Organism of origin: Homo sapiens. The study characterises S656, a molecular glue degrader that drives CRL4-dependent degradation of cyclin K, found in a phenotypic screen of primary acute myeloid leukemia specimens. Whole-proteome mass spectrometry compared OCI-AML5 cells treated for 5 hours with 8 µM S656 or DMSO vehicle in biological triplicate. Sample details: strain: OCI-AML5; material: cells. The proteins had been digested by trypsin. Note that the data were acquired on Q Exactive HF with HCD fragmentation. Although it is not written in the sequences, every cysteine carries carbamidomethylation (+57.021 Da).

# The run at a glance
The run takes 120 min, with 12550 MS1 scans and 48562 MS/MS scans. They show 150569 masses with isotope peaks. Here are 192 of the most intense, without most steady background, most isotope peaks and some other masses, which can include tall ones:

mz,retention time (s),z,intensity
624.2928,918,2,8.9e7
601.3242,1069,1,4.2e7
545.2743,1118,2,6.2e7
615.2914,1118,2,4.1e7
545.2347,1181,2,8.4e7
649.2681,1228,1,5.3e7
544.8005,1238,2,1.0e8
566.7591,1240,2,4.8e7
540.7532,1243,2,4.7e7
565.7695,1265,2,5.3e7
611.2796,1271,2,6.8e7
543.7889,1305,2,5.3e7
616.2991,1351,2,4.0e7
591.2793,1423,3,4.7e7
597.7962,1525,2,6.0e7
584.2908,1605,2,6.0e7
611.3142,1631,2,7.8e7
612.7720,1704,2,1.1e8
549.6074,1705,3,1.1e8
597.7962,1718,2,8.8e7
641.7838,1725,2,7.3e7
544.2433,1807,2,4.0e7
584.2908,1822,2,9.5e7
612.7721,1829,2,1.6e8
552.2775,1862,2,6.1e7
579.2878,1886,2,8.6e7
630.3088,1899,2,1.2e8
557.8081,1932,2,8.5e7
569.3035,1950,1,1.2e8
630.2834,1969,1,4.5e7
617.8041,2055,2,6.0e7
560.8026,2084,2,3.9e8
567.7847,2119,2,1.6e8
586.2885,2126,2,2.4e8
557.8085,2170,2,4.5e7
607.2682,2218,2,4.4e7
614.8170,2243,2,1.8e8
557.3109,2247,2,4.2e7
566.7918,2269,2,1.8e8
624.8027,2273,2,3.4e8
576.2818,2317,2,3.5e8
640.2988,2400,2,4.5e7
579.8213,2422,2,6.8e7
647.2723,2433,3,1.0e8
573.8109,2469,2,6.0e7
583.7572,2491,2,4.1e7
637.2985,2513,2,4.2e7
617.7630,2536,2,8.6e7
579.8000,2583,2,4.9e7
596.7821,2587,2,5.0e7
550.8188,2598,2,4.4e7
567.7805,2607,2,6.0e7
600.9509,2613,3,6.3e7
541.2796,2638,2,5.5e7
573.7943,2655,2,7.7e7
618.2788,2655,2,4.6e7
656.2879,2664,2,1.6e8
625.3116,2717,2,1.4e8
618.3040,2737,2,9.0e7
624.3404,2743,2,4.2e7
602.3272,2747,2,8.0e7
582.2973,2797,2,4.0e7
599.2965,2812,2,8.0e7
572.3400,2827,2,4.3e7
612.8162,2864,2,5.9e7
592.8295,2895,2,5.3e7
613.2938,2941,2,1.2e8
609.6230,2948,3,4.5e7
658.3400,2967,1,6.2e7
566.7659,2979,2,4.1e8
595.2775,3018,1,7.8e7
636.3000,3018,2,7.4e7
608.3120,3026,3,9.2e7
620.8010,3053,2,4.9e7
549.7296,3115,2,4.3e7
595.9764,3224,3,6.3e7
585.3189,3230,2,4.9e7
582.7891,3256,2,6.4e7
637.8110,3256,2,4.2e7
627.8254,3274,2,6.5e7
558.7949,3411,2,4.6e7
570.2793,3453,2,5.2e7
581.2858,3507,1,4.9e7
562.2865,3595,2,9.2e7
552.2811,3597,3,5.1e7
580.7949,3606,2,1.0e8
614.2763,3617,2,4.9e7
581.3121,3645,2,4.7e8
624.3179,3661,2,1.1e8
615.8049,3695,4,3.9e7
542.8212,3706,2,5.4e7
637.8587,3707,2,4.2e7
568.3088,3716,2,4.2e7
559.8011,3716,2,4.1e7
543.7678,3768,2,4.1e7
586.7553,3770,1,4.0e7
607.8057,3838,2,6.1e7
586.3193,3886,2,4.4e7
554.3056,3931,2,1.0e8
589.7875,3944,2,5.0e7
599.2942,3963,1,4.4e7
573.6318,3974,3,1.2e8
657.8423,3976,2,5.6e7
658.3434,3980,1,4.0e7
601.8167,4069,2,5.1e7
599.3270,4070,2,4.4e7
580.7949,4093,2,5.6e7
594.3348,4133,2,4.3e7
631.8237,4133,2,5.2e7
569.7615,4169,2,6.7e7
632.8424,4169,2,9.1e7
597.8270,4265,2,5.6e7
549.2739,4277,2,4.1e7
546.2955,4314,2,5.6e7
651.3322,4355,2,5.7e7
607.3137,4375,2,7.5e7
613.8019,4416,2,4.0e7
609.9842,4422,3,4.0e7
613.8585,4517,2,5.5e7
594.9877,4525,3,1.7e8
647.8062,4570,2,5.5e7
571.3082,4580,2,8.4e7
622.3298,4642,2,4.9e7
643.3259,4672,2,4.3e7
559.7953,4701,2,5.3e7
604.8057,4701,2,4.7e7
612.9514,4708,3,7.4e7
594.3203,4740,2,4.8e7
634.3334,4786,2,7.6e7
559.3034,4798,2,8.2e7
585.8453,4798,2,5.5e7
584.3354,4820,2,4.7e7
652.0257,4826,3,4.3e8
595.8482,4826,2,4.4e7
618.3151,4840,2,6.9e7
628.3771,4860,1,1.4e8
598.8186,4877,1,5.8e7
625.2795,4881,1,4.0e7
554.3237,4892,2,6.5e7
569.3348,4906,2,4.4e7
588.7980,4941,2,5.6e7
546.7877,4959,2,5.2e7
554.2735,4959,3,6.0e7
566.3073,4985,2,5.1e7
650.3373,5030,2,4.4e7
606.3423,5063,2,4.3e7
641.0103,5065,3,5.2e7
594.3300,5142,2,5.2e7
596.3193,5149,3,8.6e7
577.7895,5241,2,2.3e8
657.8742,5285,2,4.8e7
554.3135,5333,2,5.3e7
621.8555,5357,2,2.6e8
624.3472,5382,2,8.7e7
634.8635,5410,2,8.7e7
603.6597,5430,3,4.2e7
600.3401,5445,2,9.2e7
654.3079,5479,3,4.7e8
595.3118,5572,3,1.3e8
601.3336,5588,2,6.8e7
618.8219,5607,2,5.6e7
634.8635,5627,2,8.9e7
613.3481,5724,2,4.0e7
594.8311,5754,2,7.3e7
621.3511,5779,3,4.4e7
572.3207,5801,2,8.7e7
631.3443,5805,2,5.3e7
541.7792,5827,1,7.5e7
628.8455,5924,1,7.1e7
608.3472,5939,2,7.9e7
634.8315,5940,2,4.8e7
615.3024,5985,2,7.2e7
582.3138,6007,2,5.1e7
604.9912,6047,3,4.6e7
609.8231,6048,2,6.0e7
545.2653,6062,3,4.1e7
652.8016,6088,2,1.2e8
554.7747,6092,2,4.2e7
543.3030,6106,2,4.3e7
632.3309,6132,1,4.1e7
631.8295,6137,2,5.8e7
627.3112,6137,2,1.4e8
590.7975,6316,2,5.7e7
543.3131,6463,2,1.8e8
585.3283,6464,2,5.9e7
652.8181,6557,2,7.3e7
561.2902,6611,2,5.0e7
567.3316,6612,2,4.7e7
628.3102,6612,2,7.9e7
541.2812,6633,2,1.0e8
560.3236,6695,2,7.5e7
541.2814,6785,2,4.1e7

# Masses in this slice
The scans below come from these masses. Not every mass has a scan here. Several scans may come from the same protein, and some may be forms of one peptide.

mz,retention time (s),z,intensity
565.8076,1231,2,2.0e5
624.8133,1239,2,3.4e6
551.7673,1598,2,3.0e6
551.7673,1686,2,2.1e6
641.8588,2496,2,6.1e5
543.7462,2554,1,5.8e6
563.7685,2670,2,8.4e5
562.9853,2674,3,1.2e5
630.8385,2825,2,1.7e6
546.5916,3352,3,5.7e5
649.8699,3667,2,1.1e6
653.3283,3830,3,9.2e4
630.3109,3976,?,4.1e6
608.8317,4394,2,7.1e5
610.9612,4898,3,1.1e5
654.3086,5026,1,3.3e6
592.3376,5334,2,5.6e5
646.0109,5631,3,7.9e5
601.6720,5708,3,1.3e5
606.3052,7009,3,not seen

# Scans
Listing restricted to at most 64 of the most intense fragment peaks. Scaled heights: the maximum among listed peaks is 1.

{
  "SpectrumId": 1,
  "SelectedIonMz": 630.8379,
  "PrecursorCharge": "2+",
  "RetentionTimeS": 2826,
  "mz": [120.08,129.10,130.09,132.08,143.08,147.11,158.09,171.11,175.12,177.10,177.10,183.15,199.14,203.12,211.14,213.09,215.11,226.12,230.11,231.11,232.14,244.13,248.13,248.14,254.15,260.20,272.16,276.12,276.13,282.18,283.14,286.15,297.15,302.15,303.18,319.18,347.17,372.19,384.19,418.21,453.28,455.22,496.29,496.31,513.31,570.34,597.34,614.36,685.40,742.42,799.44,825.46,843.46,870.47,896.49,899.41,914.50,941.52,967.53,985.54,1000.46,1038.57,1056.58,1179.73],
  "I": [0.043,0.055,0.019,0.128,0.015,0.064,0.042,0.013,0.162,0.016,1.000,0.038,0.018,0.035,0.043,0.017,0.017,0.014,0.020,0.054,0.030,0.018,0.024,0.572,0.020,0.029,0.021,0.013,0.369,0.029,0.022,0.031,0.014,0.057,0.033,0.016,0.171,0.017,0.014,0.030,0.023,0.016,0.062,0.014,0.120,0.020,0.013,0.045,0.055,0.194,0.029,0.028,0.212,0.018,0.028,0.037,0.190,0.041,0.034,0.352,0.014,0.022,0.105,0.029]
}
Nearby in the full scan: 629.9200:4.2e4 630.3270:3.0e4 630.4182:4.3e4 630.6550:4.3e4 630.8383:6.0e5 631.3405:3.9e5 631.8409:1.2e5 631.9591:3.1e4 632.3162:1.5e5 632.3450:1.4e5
Assignment: KQVETRTADGR 95%
Source protein: Protein HIRA (HIRA, P54198)
Fragment annotation:
158.09  y1-17
175.12  y1
215.11  y2-17
232.14  y2
418.21  y4
742.42  b6
825.46  b7-18
843.46  b7
896.49  b8-18
914.50  b8

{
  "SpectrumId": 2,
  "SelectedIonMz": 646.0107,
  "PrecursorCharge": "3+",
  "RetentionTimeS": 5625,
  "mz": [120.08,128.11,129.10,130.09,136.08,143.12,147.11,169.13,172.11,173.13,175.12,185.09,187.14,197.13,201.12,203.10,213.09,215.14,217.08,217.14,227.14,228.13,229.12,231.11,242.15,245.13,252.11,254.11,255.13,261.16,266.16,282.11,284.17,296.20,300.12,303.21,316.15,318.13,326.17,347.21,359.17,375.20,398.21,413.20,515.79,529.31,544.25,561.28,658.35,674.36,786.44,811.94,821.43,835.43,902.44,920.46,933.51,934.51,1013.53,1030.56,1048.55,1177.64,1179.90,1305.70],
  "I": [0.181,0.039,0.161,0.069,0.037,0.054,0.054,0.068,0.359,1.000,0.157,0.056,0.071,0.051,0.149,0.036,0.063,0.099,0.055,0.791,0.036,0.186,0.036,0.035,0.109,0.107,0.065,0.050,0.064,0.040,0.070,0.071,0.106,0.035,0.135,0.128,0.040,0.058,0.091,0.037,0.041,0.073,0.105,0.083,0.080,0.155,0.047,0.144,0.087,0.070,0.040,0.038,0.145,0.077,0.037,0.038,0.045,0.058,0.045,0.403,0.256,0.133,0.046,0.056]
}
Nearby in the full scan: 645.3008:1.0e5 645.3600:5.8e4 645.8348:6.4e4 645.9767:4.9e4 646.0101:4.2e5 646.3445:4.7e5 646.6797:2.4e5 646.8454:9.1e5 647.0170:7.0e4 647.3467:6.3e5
Assignment: SLDTTLQFPFKEPEKR 99%
Source protein: Proto-oncogene vav (VAV1, P15498)
Fragment annotation:
120.08  imm F
173.13  a2
175.12  y1
201.12  b2
300.12  int DTT-18
303.21  y2
316.15  b3
318.13  int DTT
515.79  y8^2
529.31  y4
658.35  y5
786.44  y6
933.51  y7
1013.53  y8-17
1030.56  y8
1177.64  y9
1305.70  y10
Likely interfering peptide: MIGGLFIYNHK/2 at m/z 646.84, with y1 147.11, b2 245.13, y2 284.17, b4 359.17, y3 398.21, y4 561.28, y5 674.36, y6 821.43, y7 934.51, y9 1048.55

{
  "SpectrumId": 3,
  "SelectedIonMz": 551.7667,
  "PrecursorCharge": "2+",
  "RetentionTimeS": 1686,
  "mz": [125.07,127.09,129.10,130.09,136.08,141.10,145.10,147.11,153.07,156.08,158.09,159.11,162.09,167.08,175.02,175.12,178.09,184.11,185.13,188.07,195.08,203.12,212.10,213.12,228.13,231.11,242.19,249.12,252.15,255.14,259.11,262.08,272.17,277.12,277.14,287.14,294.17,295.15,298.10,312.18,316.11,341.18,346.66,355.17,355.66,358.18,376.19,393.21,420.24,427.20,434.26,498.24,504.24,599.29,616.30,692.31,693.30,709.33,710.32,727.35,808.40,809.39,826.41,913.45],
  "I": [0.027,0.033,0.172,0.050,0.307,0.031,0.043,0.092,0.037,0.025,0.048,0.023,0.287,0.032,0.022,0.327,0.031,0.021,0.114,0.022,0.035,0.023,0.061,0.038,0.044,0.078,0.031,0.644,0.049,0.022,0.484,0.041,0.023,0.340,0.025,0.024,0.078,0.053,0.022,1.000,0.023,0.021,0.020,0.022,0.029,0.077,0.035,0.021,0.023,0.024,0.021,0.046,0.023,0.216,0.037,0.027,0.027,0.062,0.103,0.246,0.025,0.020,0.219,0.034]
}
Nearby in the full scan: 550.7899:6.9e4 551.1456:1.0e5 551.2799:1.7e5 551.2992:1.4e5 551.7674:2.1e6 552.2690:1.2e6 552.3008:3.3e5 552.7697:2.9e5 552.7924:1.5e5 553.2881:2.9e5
Assignment: (+26)-YSVQTADHR 90%
Source protein: Fascin (FSCN1, Q16658)
Fragment annotation:
136.08  imm Y
158.09  y1-17
162.09  a1
175.12  y1
228.13  int VQ
249.12  a2
259.11  b2-18
277.12  b2
294.17  y2-18
295.15  y2-17
312.18  y2
355.17  y6-18^2
355.66  y6-17^2
358.18  b3-18
376.19  b3
427.20  y3
498.24  y4
504.24  b4
599.29  y5
709.33  y6-18
710.32  y6-17
727.35  y6
808.40  y7-18
809.39  y7-17
826.41  y7
913.45  y8

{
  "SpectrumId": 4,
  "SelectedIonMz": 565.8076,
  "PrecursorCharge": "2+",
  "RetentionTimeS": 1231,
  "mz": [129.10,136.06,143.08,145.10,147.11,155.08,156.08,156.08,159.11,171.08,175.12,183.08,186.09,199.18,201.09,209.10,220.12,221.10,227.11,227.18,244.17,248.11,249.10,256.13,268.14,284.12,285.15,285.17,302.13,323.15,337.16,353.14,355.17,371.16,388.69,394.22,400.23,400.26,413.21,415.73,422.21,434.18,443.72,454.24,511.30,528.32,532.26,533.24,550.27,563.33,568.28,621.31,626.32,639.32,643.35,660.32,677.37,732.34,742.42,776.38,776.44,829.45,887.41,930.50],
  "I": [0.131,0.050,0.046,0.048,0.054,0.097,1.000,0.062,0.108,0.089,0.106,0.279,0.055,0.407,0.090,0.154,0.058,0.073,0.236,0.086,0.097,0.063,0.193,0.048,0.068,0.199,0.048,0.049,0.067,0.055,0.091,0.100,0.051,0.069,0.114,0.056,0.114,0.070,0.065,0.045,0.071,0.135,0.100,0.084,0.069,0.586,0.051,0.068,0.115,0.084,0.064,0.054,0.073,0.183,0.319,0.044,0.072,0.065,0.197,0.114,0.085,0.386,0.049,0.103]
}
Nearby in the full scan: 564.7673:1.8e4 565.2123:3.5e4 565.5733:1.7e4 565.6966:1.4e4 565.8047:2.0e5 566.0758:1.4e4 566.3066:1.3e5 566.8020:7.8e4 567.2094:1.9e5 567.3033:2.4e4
Assignment: LIQHANVQAH 99%
Source protein: Syntaxin-binding protein 2 (STXBP2, Q15833)
Fragment annotation:
156.08  y1
199.18  a2
209.10  y2-18
227.11  y2
227.18  b2
285.15  int ANV
323.15  int HAN
337.16  y3-18
355.17  y3
388.69  y7^2
413.21  int ANVQ
422.21  int HANV
454.24  y4
563.33  b5
568.28  y5
639.32  y6
677.37  b6
776.38  y7
776.44  b7
887.41  y8-17

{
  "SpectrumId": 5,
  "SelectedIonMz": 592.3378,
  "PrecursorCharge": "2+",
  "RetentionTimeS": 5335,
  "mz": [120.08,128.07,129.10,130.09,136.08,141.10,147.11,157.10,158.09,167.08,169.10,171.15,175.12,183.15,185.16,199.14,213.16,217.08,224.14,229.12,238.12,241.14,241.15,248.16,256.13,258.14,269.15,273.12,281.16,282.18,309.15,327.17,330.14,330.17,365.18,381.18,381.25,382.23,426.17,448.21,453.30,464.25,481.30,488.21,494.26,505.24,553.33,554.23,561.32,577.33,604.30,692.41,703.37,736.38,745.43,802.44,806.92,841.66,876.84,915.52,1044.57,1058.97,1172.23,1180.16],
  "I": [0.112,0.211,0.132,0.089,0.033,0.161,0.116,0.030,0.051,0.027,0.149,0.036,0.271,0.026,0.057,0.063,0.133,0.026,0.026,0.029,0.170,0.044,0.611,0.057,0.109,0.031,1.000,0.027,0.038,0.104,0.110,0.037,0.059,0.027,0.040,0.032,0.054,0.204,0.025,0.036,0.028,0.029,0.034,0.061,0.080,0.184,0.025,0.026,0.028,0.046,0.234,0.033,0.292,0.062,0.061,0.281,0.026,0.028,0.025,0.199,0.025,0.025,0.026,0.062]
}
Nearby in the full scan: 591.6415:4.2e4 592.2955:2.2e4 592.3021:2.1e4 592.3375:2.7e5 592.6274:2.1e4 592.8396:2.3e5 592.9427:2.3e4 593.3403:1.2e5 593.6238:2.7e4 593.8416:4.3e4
Assignment: (+26)-IEIVVVGTGDR 85%
Source protein: NADH dehydrogenase [ubiquinone] 1 alpha subcomplex assembly factor 3 (NDUFAF3, Q9BU61)
Fragment annotation:
129.10  int VG-28
157.10  int VG
158.09  y1-17
171.15  int VV-28
175.12  y1
185.16  int IV-28
199.14  int VV
213.16  int IV
241.15  a2
258.14  int VGT
269.15  b2
273.12  y2-17
330.14  y3-17
382.23  b3
448.21  y4
453.30  a4
481.30  b4
488.21  y5-17
505.24  y5
604.30  y6
703.37  y7
802.44  y8
915.52  y9
1044.57  y10

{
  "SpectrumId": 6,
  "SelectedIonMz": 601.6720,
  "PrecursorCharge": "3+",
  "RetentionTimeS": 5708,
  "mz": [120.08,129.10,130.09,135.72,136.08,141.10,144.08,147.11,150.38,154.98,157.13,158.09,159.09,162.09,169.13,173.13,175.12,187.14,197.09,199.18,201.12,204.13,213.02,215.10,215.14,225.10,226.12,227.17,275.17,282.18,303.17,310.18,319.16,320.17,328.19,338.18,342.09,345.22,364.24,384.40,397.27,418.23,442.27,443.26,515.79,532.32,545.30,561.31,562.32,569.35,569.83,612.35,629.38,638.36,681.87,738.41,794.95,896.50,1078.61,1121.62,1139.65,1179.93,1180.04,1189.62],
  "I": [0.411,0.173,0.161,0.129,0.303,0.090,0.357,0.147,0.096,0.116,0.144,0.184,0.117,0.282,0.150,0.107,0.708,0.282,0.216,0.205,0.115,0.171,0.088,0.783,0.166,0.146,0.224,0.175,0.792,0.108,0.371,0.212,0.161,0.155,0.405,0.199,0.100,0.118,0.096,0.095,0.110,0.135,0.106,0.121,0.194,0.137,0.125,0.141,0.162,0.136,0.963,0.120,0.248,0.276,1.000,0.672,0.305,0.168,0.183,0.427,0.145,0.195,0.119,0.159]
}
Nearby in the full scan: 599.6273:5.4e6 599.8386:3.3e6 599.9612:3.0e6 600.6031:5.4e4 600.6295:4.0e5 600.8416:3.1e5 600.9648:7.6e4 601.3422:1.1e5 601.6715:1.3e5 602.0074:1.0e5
Assignment: (ac)-ATLLSHPQQRPPFLR 99%
Source protein: Protein unc-13 homolog D (UNC13D, Q70J99)
Fragment annotation:
120.08  imm F
158.09  y1-17
173.13  int LS-28
175.12  y1
187.14  int TL-28
197.09  b2-18
199.18  int LL-28
201.12  int LS
215.10  b2
215.14  int TL
225.10  int SH
226.12  int PQ
227.17  int LL
310.18  b3-18
320.17  int LSH-18
328.19  b3
338.18  int LSH
532.32  y4
561.31  y9-17^2
569.83  y9^2
612.35  y5-17
629.38  y5
638.36  y10^2
681.87  y11^2
738.41  y12^2
794.95  y13^2
896.50  y7-17
1121.62  y9-17

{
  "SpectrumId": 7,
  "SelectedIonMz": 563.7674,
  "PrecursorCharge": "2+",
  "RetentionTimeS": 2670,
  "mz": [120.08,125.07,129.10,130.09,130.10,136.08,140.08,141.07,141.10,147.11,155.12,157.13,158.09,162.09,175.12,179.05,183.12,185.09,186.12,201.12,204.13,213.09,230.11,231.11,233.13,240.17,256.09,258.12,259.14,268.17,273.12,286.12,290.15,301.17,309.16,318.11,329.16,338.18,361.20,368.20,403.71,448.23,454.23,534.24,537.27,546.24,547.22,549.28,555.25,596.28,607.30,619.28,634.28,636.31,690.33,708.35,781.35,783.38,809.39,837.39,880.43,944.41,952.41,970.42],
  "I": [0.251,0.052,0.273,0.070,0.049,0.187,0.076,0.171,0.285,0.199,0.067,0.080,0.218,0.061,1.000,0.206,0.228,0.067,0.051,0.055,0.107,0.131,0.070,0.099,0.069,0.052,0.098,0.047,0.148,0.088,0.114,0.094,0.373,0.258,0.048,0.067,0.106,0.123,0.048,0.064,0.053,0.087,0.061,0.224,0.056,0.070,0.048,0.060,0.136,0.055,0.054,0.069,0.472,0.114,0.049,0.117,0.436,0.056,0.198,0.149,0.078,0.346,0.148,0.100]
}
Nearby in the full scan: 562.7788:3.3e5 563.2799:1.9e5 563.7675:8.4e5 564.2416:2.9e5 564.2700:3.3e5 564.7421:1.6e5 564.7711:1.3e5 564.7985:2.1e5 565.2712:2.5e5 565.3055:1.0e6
Assignment: (+26)-RYFGGTEDR 90%
Source protein: Fascin (FSCN1, Q16658)
Fragment annotation:
120.08  imm F
136.08  imm Y
158.09  y1-17
175.12  y1
183.12  b1
273.12  y2-17
290.15  y2
329.16  b2-17
555.25  prec-17^2
607.30  b5
634.28  y6
690.33  b6-18
708.35  b6
781.35  y7
809.39  a7
837.39  b7
944.41  y8
952.41  b8

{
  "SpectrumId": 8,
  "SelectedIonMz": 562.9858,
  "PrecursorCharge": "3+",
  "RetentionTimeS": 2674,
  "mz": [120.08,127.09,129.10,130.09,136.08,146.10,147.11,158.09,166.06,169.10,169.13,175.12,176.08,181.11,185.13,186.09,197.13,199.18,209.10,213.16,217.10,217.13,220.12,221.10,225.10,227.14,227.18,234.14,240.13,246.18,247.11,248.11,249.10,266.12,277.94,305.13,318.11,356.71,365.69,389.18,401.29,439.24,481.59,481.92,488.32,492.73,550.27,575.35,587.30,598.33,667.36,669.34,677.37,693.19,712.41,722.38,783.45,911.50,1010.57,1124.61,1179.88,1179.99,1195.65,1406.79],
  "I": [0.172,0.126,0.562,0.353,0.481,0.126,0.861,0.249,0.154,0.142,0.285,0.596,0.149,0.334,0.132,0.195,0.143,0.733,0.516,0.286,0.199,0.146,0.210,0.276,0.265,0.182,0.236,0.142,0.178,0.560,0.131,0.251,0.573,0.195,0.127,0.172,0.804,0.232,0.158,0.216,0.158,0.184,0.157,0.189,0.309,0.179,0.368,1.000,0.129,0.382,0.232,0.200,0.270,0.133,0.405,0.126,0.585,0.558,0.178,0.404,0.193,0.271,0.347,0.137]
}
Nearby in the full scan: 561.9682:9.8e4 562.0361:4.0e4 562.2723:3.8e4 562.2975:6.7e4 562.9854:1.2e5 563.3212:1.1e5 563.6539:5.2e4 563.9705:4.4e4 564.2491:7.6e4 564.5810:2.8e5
Compared with scan 4, this peptide measures about 556.33 Da heavier. Shared peaks include that scan's b2 and b6. Shifted by that mass: that scan's y1 to 712.41 (y6 here), y2 to 783.45 (y7 here), y3 to 911.50 (y8 here), y4 to 1010.57 (y9 here), y5 to 1124.61 (y10 here).
Assignment: LIQHANVQAHSSLIR 99%
Source protein: Syntaxin-binding protein 2 (STXBP2, Q15833)
Fragment annotation:
158.09  y1-17
175.12  y1
199.18  a2
227.18  b2
356.71  y6^2
401.29  y3
488.32  y4
575.35  y5
598.33  y11^2
677.37  b6
712.41  y6
722.38  y13-17^2
783.45  y7
911.50  y8
1010.57  y9
1124.61  y10
1195.65  y11

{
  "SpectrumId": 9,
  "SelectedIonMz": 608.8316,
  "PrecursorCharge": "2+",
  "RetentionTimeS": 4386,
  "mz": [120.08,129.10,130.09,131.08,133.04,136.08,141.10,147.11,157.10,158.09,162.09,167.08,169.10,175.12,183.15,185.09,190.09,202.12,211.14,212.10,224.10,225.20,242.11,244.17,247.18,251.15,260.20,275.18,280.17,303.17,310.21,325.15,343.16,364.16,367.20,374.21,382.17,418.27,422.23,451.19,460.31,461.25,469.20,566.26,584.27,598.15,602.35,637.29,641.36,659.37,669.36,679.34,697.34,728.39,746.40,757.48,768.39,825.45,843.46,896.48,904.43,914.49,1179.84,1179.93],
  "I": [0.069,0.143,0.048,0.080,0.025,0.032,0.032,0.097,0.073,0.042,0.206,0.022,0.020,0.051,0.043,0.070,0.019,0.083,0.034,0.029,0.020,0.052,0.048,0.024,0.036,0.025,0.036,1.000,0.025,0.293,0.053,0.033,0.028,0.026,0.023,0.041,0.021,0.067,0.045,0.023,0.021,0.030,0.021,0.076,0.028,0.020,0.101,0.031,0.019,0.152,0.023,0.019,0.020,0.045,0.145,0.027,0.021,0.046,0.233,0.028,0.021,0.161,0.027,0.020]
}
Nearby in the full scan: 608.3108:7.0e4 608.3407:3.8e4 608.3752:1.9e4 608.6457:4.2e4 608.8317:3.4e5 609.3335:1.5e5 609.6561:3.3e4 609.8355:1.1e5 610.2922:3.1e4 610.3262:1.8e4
Assignment: (+26)-YLAPSGPSGTLK 85%
Source protein: Fascin (FSCN1, Q16658)
Fragment annotation:
129.10  y1-18
130.09  y1-17
136.08  imm Y
141.10  int AP-28
147.11  y1
157.10  int PS-28
162.09  a1
167.08  int PS-18
169.10  int AP
185.09  int PS
190.09  b1
224.10  int PSG-18
242.11  int PSG
260.20  y2
275.18  a2
303.17  b2
343.16  int PSGT
374.21  b3
418.27  y4
422.23  y9^2
602.35  y6
641.36  y7-18
659.37  y7
728.39  y8-18
746.40  y8
825.45  y9-18
843.46  y9
896.48  y10-18
914.49  y10

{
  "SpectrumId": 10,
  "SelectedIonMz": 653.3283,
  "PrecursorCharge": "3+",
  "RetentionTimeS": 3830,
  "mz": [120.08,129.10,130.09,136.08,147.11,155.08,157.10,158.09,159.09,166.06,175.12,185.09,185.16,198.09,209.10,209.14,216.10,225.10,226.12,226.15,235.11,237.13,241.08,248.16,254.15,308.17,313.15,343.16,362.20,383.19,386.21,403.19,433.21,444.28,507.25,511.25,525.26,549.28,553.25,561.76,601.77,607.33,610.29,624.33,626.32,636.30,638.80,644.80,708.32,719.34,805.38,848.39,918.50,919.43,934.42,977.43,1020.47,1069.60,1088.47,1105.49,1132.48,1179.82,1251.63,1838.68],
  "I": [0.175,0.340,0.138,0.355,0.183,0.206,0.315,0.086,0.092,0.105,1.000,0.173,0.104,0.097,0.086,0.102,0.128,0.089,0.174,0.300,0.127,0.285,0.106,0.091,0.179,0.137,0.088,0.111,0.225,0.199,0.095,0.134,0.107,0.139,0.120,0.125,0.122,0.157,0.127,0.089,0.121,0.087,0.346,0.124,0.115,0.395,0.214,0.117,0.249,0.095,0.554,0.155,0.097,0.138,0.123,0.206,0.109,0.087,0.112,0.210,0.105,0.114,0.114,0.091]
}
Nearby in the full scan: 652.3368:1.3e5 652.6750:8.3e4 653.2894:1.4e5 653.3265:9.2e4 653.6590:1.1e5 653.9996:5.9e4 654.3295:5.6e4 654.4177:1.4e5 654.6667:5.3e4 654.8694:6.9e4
Assignment: (+26)-NLEQLGGTVTNPGGSGTSSR 90%
Source protein: Syntaxin-binding protein 2 (STXBP2, Q15833)
Fragment annotation:
158.09  y1-17
175.12  y1
198.09  int GGT-18
216.10  int GGT
226.15  a2
254.15  b2
313.15  int TNP
383.19  b3
403.19  y9^2
507.25  y5
511.25  b4
624.33  b5
708.32  y8
805.38  y9
919.43  y10
1020.47  y11

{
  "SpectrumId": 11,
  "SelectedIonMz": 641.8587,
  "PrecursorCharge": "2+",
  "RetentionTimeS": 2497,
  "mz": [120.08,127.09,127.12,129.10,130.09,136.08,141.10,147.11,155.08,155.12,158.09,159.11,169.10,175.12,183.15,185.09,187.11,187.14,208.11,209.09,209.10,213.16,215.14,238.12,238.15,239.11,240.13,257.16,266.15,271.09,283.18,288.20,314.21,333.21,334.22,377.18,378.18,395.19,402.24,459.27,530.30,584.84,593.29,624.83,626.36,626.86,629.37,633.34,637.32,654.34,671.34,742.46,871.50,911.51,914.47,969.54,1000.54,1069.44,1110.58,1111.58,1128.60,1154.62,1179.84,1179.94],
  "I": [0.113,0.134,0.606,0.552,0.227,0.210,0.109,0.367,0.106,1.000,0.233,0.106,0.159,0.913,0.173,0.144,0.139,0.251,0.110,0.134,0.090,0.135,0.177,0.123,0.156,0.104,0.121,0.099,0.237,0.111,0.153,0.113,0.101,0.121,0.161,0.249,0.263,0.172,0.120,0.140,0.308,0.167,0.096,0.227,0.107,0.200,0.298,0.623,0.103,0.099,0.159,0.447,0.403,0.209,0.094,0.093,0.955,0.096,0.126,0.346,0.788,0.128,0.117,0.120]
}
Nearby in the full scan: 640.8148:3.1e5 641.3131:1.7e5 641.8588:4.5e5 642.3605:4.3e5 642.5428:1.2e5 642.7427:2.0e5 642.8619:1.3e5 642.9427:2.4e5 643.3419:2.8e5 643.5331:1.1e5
Assignment: (+26)-KQEELVQQVR 90%
Source protein: Methyl-CpG-binding domain protein 3 (MBD3, O95983)
Fragment annotation:
127.12  a1
155.12  b1
158.09  y1-17
175.12  y1
213.16  int LV
257.16  y2-17
266.15  b2-17
283.18  b2
395.19  b3-17
402.24  y3
530.30  y4
629.37  y5
633.34  prec-17^2
637.32  b5-17
654.34  b5
742.46  y6
871.50  y7
1000.54  y8
1110.58  y9-18
1111.58  y9-17
1128.60  y9

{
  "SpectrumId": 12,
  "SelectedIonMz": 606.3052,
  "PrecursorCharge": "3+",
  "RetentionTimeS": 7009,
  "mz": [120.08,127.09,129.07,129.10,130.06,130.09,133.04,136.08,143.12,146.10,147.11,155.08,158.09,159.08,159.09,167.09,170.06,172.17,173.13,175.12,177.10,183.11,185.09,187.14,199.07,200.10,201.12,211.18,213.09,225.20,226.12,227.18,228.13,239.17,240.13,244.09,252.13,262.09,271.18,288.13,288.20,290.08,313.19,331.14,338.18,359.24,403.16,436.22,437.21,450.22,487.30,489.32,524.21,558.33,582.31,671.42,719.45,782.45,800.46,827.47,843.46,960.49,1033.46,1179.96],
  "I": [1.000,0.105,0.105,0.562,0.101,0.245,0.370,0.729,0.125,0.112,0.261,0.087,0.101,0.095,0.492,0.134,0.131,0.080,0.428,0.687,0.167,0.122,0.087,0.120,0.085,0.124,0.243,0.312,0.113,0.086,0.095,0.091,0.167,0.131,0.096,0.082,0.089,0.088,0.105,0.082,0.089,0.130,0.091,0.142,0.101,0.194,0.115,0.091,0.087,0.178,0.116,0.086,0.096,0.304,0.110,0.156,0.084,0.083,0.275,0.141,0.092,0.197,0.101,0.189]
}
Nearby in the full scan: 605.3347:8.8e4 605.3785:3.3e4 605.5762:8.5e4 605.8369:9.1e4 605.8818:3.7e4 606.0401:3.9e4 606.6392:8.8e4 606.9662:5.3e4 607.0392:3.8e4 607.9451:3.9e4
Assignment: VTWDGAQVCELAQALR 99%
Source protein: Proto-oncogene vav (VAV1, P15498)
Fragment annotation:
133.04  imm C(cam)
158.09  y1-17
159.09  imm W
173.13  a2
175.12  y1
183.11  b2-18
201.12  b2
244.09  int DGA
271.18  y2-17
288.20  y2
313.19  int LAQ
359.24  y3
403.16  int TWD
487.30  y4
558.33  y5
671.42  y6
782.45  y7-18
800.46  y7
960.49  y8

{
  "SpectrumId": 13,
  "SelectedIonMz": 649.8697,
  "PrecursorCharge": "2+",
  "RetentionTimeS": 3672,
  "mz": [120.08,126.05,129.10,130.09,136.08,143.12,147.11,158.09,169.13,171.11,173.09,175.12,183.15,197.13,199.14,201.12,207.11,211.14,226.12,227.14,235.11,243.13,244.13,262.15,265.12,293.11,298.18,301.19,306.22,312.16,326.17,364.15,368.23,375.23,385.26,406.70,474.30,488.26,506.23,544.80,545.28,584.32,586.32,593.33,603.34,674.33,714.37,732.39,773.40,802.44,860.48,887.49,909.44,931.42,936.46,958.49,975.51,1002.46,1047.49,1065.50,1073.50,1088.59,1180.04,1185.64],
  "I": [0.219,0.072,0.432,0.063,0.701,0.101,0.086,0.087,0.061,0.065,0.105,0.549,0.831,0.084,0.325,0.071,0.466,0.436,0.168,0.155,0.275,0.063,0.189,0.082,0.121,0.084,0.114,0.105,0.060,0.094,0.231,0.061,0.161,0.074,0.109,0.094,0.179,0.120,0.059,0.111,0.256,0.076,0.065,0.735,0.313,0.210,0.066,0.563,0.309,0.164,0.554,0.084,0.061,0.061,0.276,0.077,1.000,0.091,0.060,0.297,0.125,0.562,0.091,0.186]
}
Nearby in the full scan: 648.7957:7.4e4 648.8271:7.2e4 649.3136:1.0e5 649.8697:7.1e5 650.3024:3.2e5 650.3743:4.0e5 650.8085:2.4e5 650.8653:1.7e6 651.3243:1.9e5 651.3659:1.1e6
Assignment: LPIDKEEVSLR 99%
Source protein: Structural maintenance of chromosomes protein 3 (SMC3, Q9UQE7)
Fragment annotation:
158.09  y1-17
175.12  y1
183.15  a2
201.12  int SL
211.14  b2
244.13  int DK
306.22  b3-18
326.17  int PID
375.23  y3
474.30  y4
488.26  y8^2
544.80  y9^2
584.32  y10-18^2
586.32  y5-17
593.33  y10^2
603.34  y5
714.37  y6-18
732.39  y6
860.48  y7
958.49  y8-17
975.51  y8
1088.59  y9
1185.64  y10
Likely interfering peptide: AYEYVECPIR/2 at m/z 650.30, with b2 235.11, b3 364.15, y3 385.26, y4 545.28, y5 674.33, y6 773.40, y7 936.46, y8 1065.50

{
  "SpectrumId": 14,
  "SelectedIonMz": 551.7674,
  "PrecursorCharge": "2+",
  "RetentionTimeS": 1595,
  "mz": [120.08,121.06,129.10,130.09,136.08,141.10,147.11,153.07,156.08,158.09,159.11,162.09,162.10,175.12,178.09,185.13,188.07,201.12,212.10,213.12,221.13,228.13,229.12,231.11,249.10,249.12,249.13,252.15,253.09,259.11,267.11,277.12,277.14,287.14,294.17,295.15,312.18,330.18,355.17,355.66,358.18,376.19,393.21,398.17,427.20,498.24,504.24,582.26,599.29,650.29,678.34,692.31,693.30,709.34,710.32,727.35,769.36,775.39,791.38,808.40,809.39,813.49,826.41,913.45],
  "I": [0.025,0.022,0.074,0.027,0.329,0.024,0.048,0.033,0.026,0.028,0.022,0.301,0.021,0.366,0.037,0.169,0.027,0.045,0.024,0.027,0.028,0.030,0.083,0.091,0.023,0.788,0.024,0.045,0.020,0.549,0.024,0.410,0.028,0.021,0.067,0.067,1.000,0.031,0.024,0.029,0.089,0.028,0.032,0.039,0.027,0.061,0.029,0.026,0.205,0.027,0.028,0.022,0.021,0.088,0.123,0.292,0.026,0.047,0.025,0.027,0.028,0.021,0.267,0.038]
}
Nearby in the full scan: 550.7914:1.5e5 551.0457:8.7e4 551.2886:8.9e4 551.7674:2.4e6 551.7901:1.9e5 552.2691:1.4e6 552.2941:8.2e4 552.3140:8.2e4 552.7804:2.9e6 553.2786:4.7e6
The same precursor as scan 3, but 2 min earlier. The peaks in common include that scan's y1, y2, y3, y4, y5, y6, y7 and y8.
Assignment: (+26)-YSVQTADHR 90%
Source protein: Fascin (FSCN1, Q16658)
Fragment annotation:
136.08  imm Y
158.09  y1-17
162.09  a1
175.12  y1
228.13  int VQ
249.12  a2
253.09  int DH
259.11  b2-18
277.12  b2
294.17  y2-18
295.15  y2-17
312.18  y2
355.17  y6-18^2
355.66  y6-17^2
358.18  b3-18
376.19  b3
427.20  y3
498.24  y4
504.24  b4
582.26  y5-17
599.29  y5
709.34  y6-18
710.32  y6-17
727.35  y6
808.40  y7-18
809.39  y7-17
826.41  y7
913.45  y8

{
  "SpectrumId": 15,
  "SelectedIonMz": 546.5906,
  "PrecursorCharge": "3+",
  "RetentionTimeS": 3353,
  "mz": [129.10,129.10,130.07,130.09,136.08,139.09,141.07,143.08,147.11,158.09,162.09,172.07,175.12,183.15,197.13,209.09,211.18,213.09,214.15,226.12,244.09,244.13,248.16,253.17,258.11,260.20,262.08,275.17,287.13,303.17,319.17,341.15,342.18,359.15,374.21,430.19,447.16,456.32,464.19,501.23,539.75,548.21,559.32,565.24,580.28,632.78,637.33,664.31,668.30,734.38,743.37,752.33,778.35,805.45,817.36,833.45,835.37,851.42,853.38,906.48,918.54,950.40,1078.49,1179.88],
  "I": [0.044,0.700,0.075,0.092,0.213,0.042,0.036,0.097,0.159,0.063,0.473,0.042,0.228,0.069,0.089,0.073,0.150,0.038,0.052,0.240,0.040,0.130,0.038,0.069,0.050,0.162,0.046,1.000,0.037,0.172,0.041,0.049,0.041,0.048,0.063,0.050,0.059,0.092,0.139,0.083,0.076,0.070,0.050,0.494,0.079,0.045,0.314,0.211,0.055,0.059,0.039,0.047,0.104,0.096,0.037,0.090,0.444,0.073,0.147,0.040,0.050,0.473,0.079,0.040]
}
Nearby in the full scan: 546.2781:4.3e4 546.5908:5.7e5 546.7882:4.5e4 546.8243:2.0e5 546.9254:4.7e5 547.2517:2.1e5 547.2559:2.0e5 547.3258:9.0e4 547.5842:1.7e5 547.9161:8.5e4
Assignment: (+26)-YLAADKDGNVTCER 85%
Source protein: Fascin (FSCN1, Q16658)
Fragment annotation:
136.08  imm Y
143.08  int AA
158.09  y1-17
162.09  a1
172.07  int GN
175.12  y1
244.13  int DK
258.11  int AAD
262.08  int TC
275.17  a2
287.13  y2-17
303.17  b2
359.15  int DKD
374.21  b3
430.19  int ADKD
447.16  y3-17
464.19  y3
539.75  y9^2
548.21  y4-17
565.24  y4
632.78  y11^2
664.31  y5
668.30  y12^2
778.35  y6
817.36  y7-18
835.37  y7
950.40  y8
1078.49  y9

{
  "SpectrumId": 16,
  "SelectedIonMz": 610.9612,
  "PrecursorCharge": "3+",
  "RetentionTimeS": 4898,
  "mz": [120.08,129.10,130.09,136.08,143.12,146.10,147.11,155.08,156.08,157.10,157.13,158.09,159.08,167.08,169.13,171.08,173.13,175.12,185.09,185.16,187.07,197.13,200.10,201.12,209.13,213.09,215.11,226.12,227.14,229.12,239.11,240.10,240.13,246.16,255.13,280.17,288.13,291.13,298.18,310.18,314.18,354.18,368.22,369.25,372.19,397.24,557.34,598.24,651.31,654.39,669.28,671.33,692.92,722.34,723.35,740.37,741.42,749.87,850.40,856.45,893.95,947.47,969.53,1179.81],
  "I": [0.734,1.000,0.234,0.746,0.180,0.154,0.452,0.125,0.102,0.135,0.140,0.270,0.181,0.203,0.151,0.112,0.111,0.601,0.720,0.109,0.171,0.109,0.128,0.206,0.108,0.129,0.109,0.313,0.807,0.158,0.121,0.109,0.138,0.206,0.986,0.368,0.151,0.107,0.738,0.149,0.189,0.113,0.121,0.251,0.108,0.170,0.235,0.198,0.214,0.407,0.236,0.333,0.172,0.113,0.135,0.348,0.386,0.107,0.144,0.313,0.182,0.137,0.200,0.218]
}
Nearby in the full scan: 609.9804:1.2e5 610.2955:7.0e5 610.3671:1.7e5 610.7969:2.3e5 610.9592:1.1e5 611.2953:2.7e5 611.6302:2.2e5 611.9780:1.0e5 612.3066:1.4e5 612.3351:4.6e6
Assignment: (+26)-AQQEDALAQQAFEEAR 90%
Source protein: Isoform 2 of Core-binding factor subunit beta (CBFB, Q13951-2) (or a close relative)
Fragment annotation:
120.08  imm F
158.09  y1-17
175.12  y1
226.12  b2
246.16  y2
354.18  b3
598.24  b5
651.31  y5
669.28  b6
722.34  y6
850.40  y7

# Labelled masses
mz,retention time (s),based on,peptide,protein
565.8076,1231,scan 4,LIQHANVQAH,STXBP2
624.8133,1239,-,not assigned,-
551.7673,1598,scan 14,(+26)-YSVQTADHR,FSCN1
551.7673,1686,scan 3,(+26)-YSVQTADHR,FSCN1
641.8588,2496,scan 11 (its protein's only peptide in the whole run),(+26)-KQEELVQQVR,MBD3 (rests on one peptide)
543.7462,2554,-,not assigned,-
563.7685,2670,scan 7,(+26)-RYFGGTEDR,FSCN1
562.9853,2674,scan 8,LIQHANVQAHSSLIR,STXBP2
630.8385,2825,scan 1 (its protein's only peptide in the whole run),KQVETRTADGR,HIRA (rests on one peptide)
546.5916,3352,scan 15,(+26)-YLAADKDGNVTCER,FSCN1
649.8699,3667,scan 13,LPIDKEEVSLR,SMC3
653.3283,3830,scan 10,(+26)-NLEQLGGTVTNPGGSGTSSR,STXBP2
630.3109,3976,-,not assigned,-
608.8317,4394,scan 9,(+26)-YLAPSGPSGTLK,FSCN1
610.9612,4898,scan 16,(+26)-AQQEDALAQQAFEEAR,CBFB (or a close relative)
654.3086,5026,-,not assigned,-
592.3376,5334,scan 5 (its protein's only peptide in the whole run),(+26)-IEIVVVGTGDR,NDUFAF3 (rests on one peptide)
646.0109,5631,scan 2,SLDTTLQFPFKEPEKR,VAV1
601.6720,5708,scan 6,(ac)-ATLLSHPQQRPPFLR,UNC13D
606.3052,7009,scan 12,VTWDGAQVCELAQALR,VAV1

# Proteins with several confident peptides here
- Scans 2 and 12: 2 peptides of Proto-oncogene vav (VAV1, P15498). These scans cover residues 23-38 and 756-771 of its 845 residues.
- Scans 3, 7, 9, 14 and 15: 4 peptides of Fascin (FSCN1, Q16658). These scans cover residues 69-82, 110-118, 186-194 and 230-241 of its 493 residues.
- Scans 4, 8 and 10: 3 peptides of Syntaxin-binding protein 2 (STXBP2, Q15833). These scans cover residues 425-459 of its 593 residues.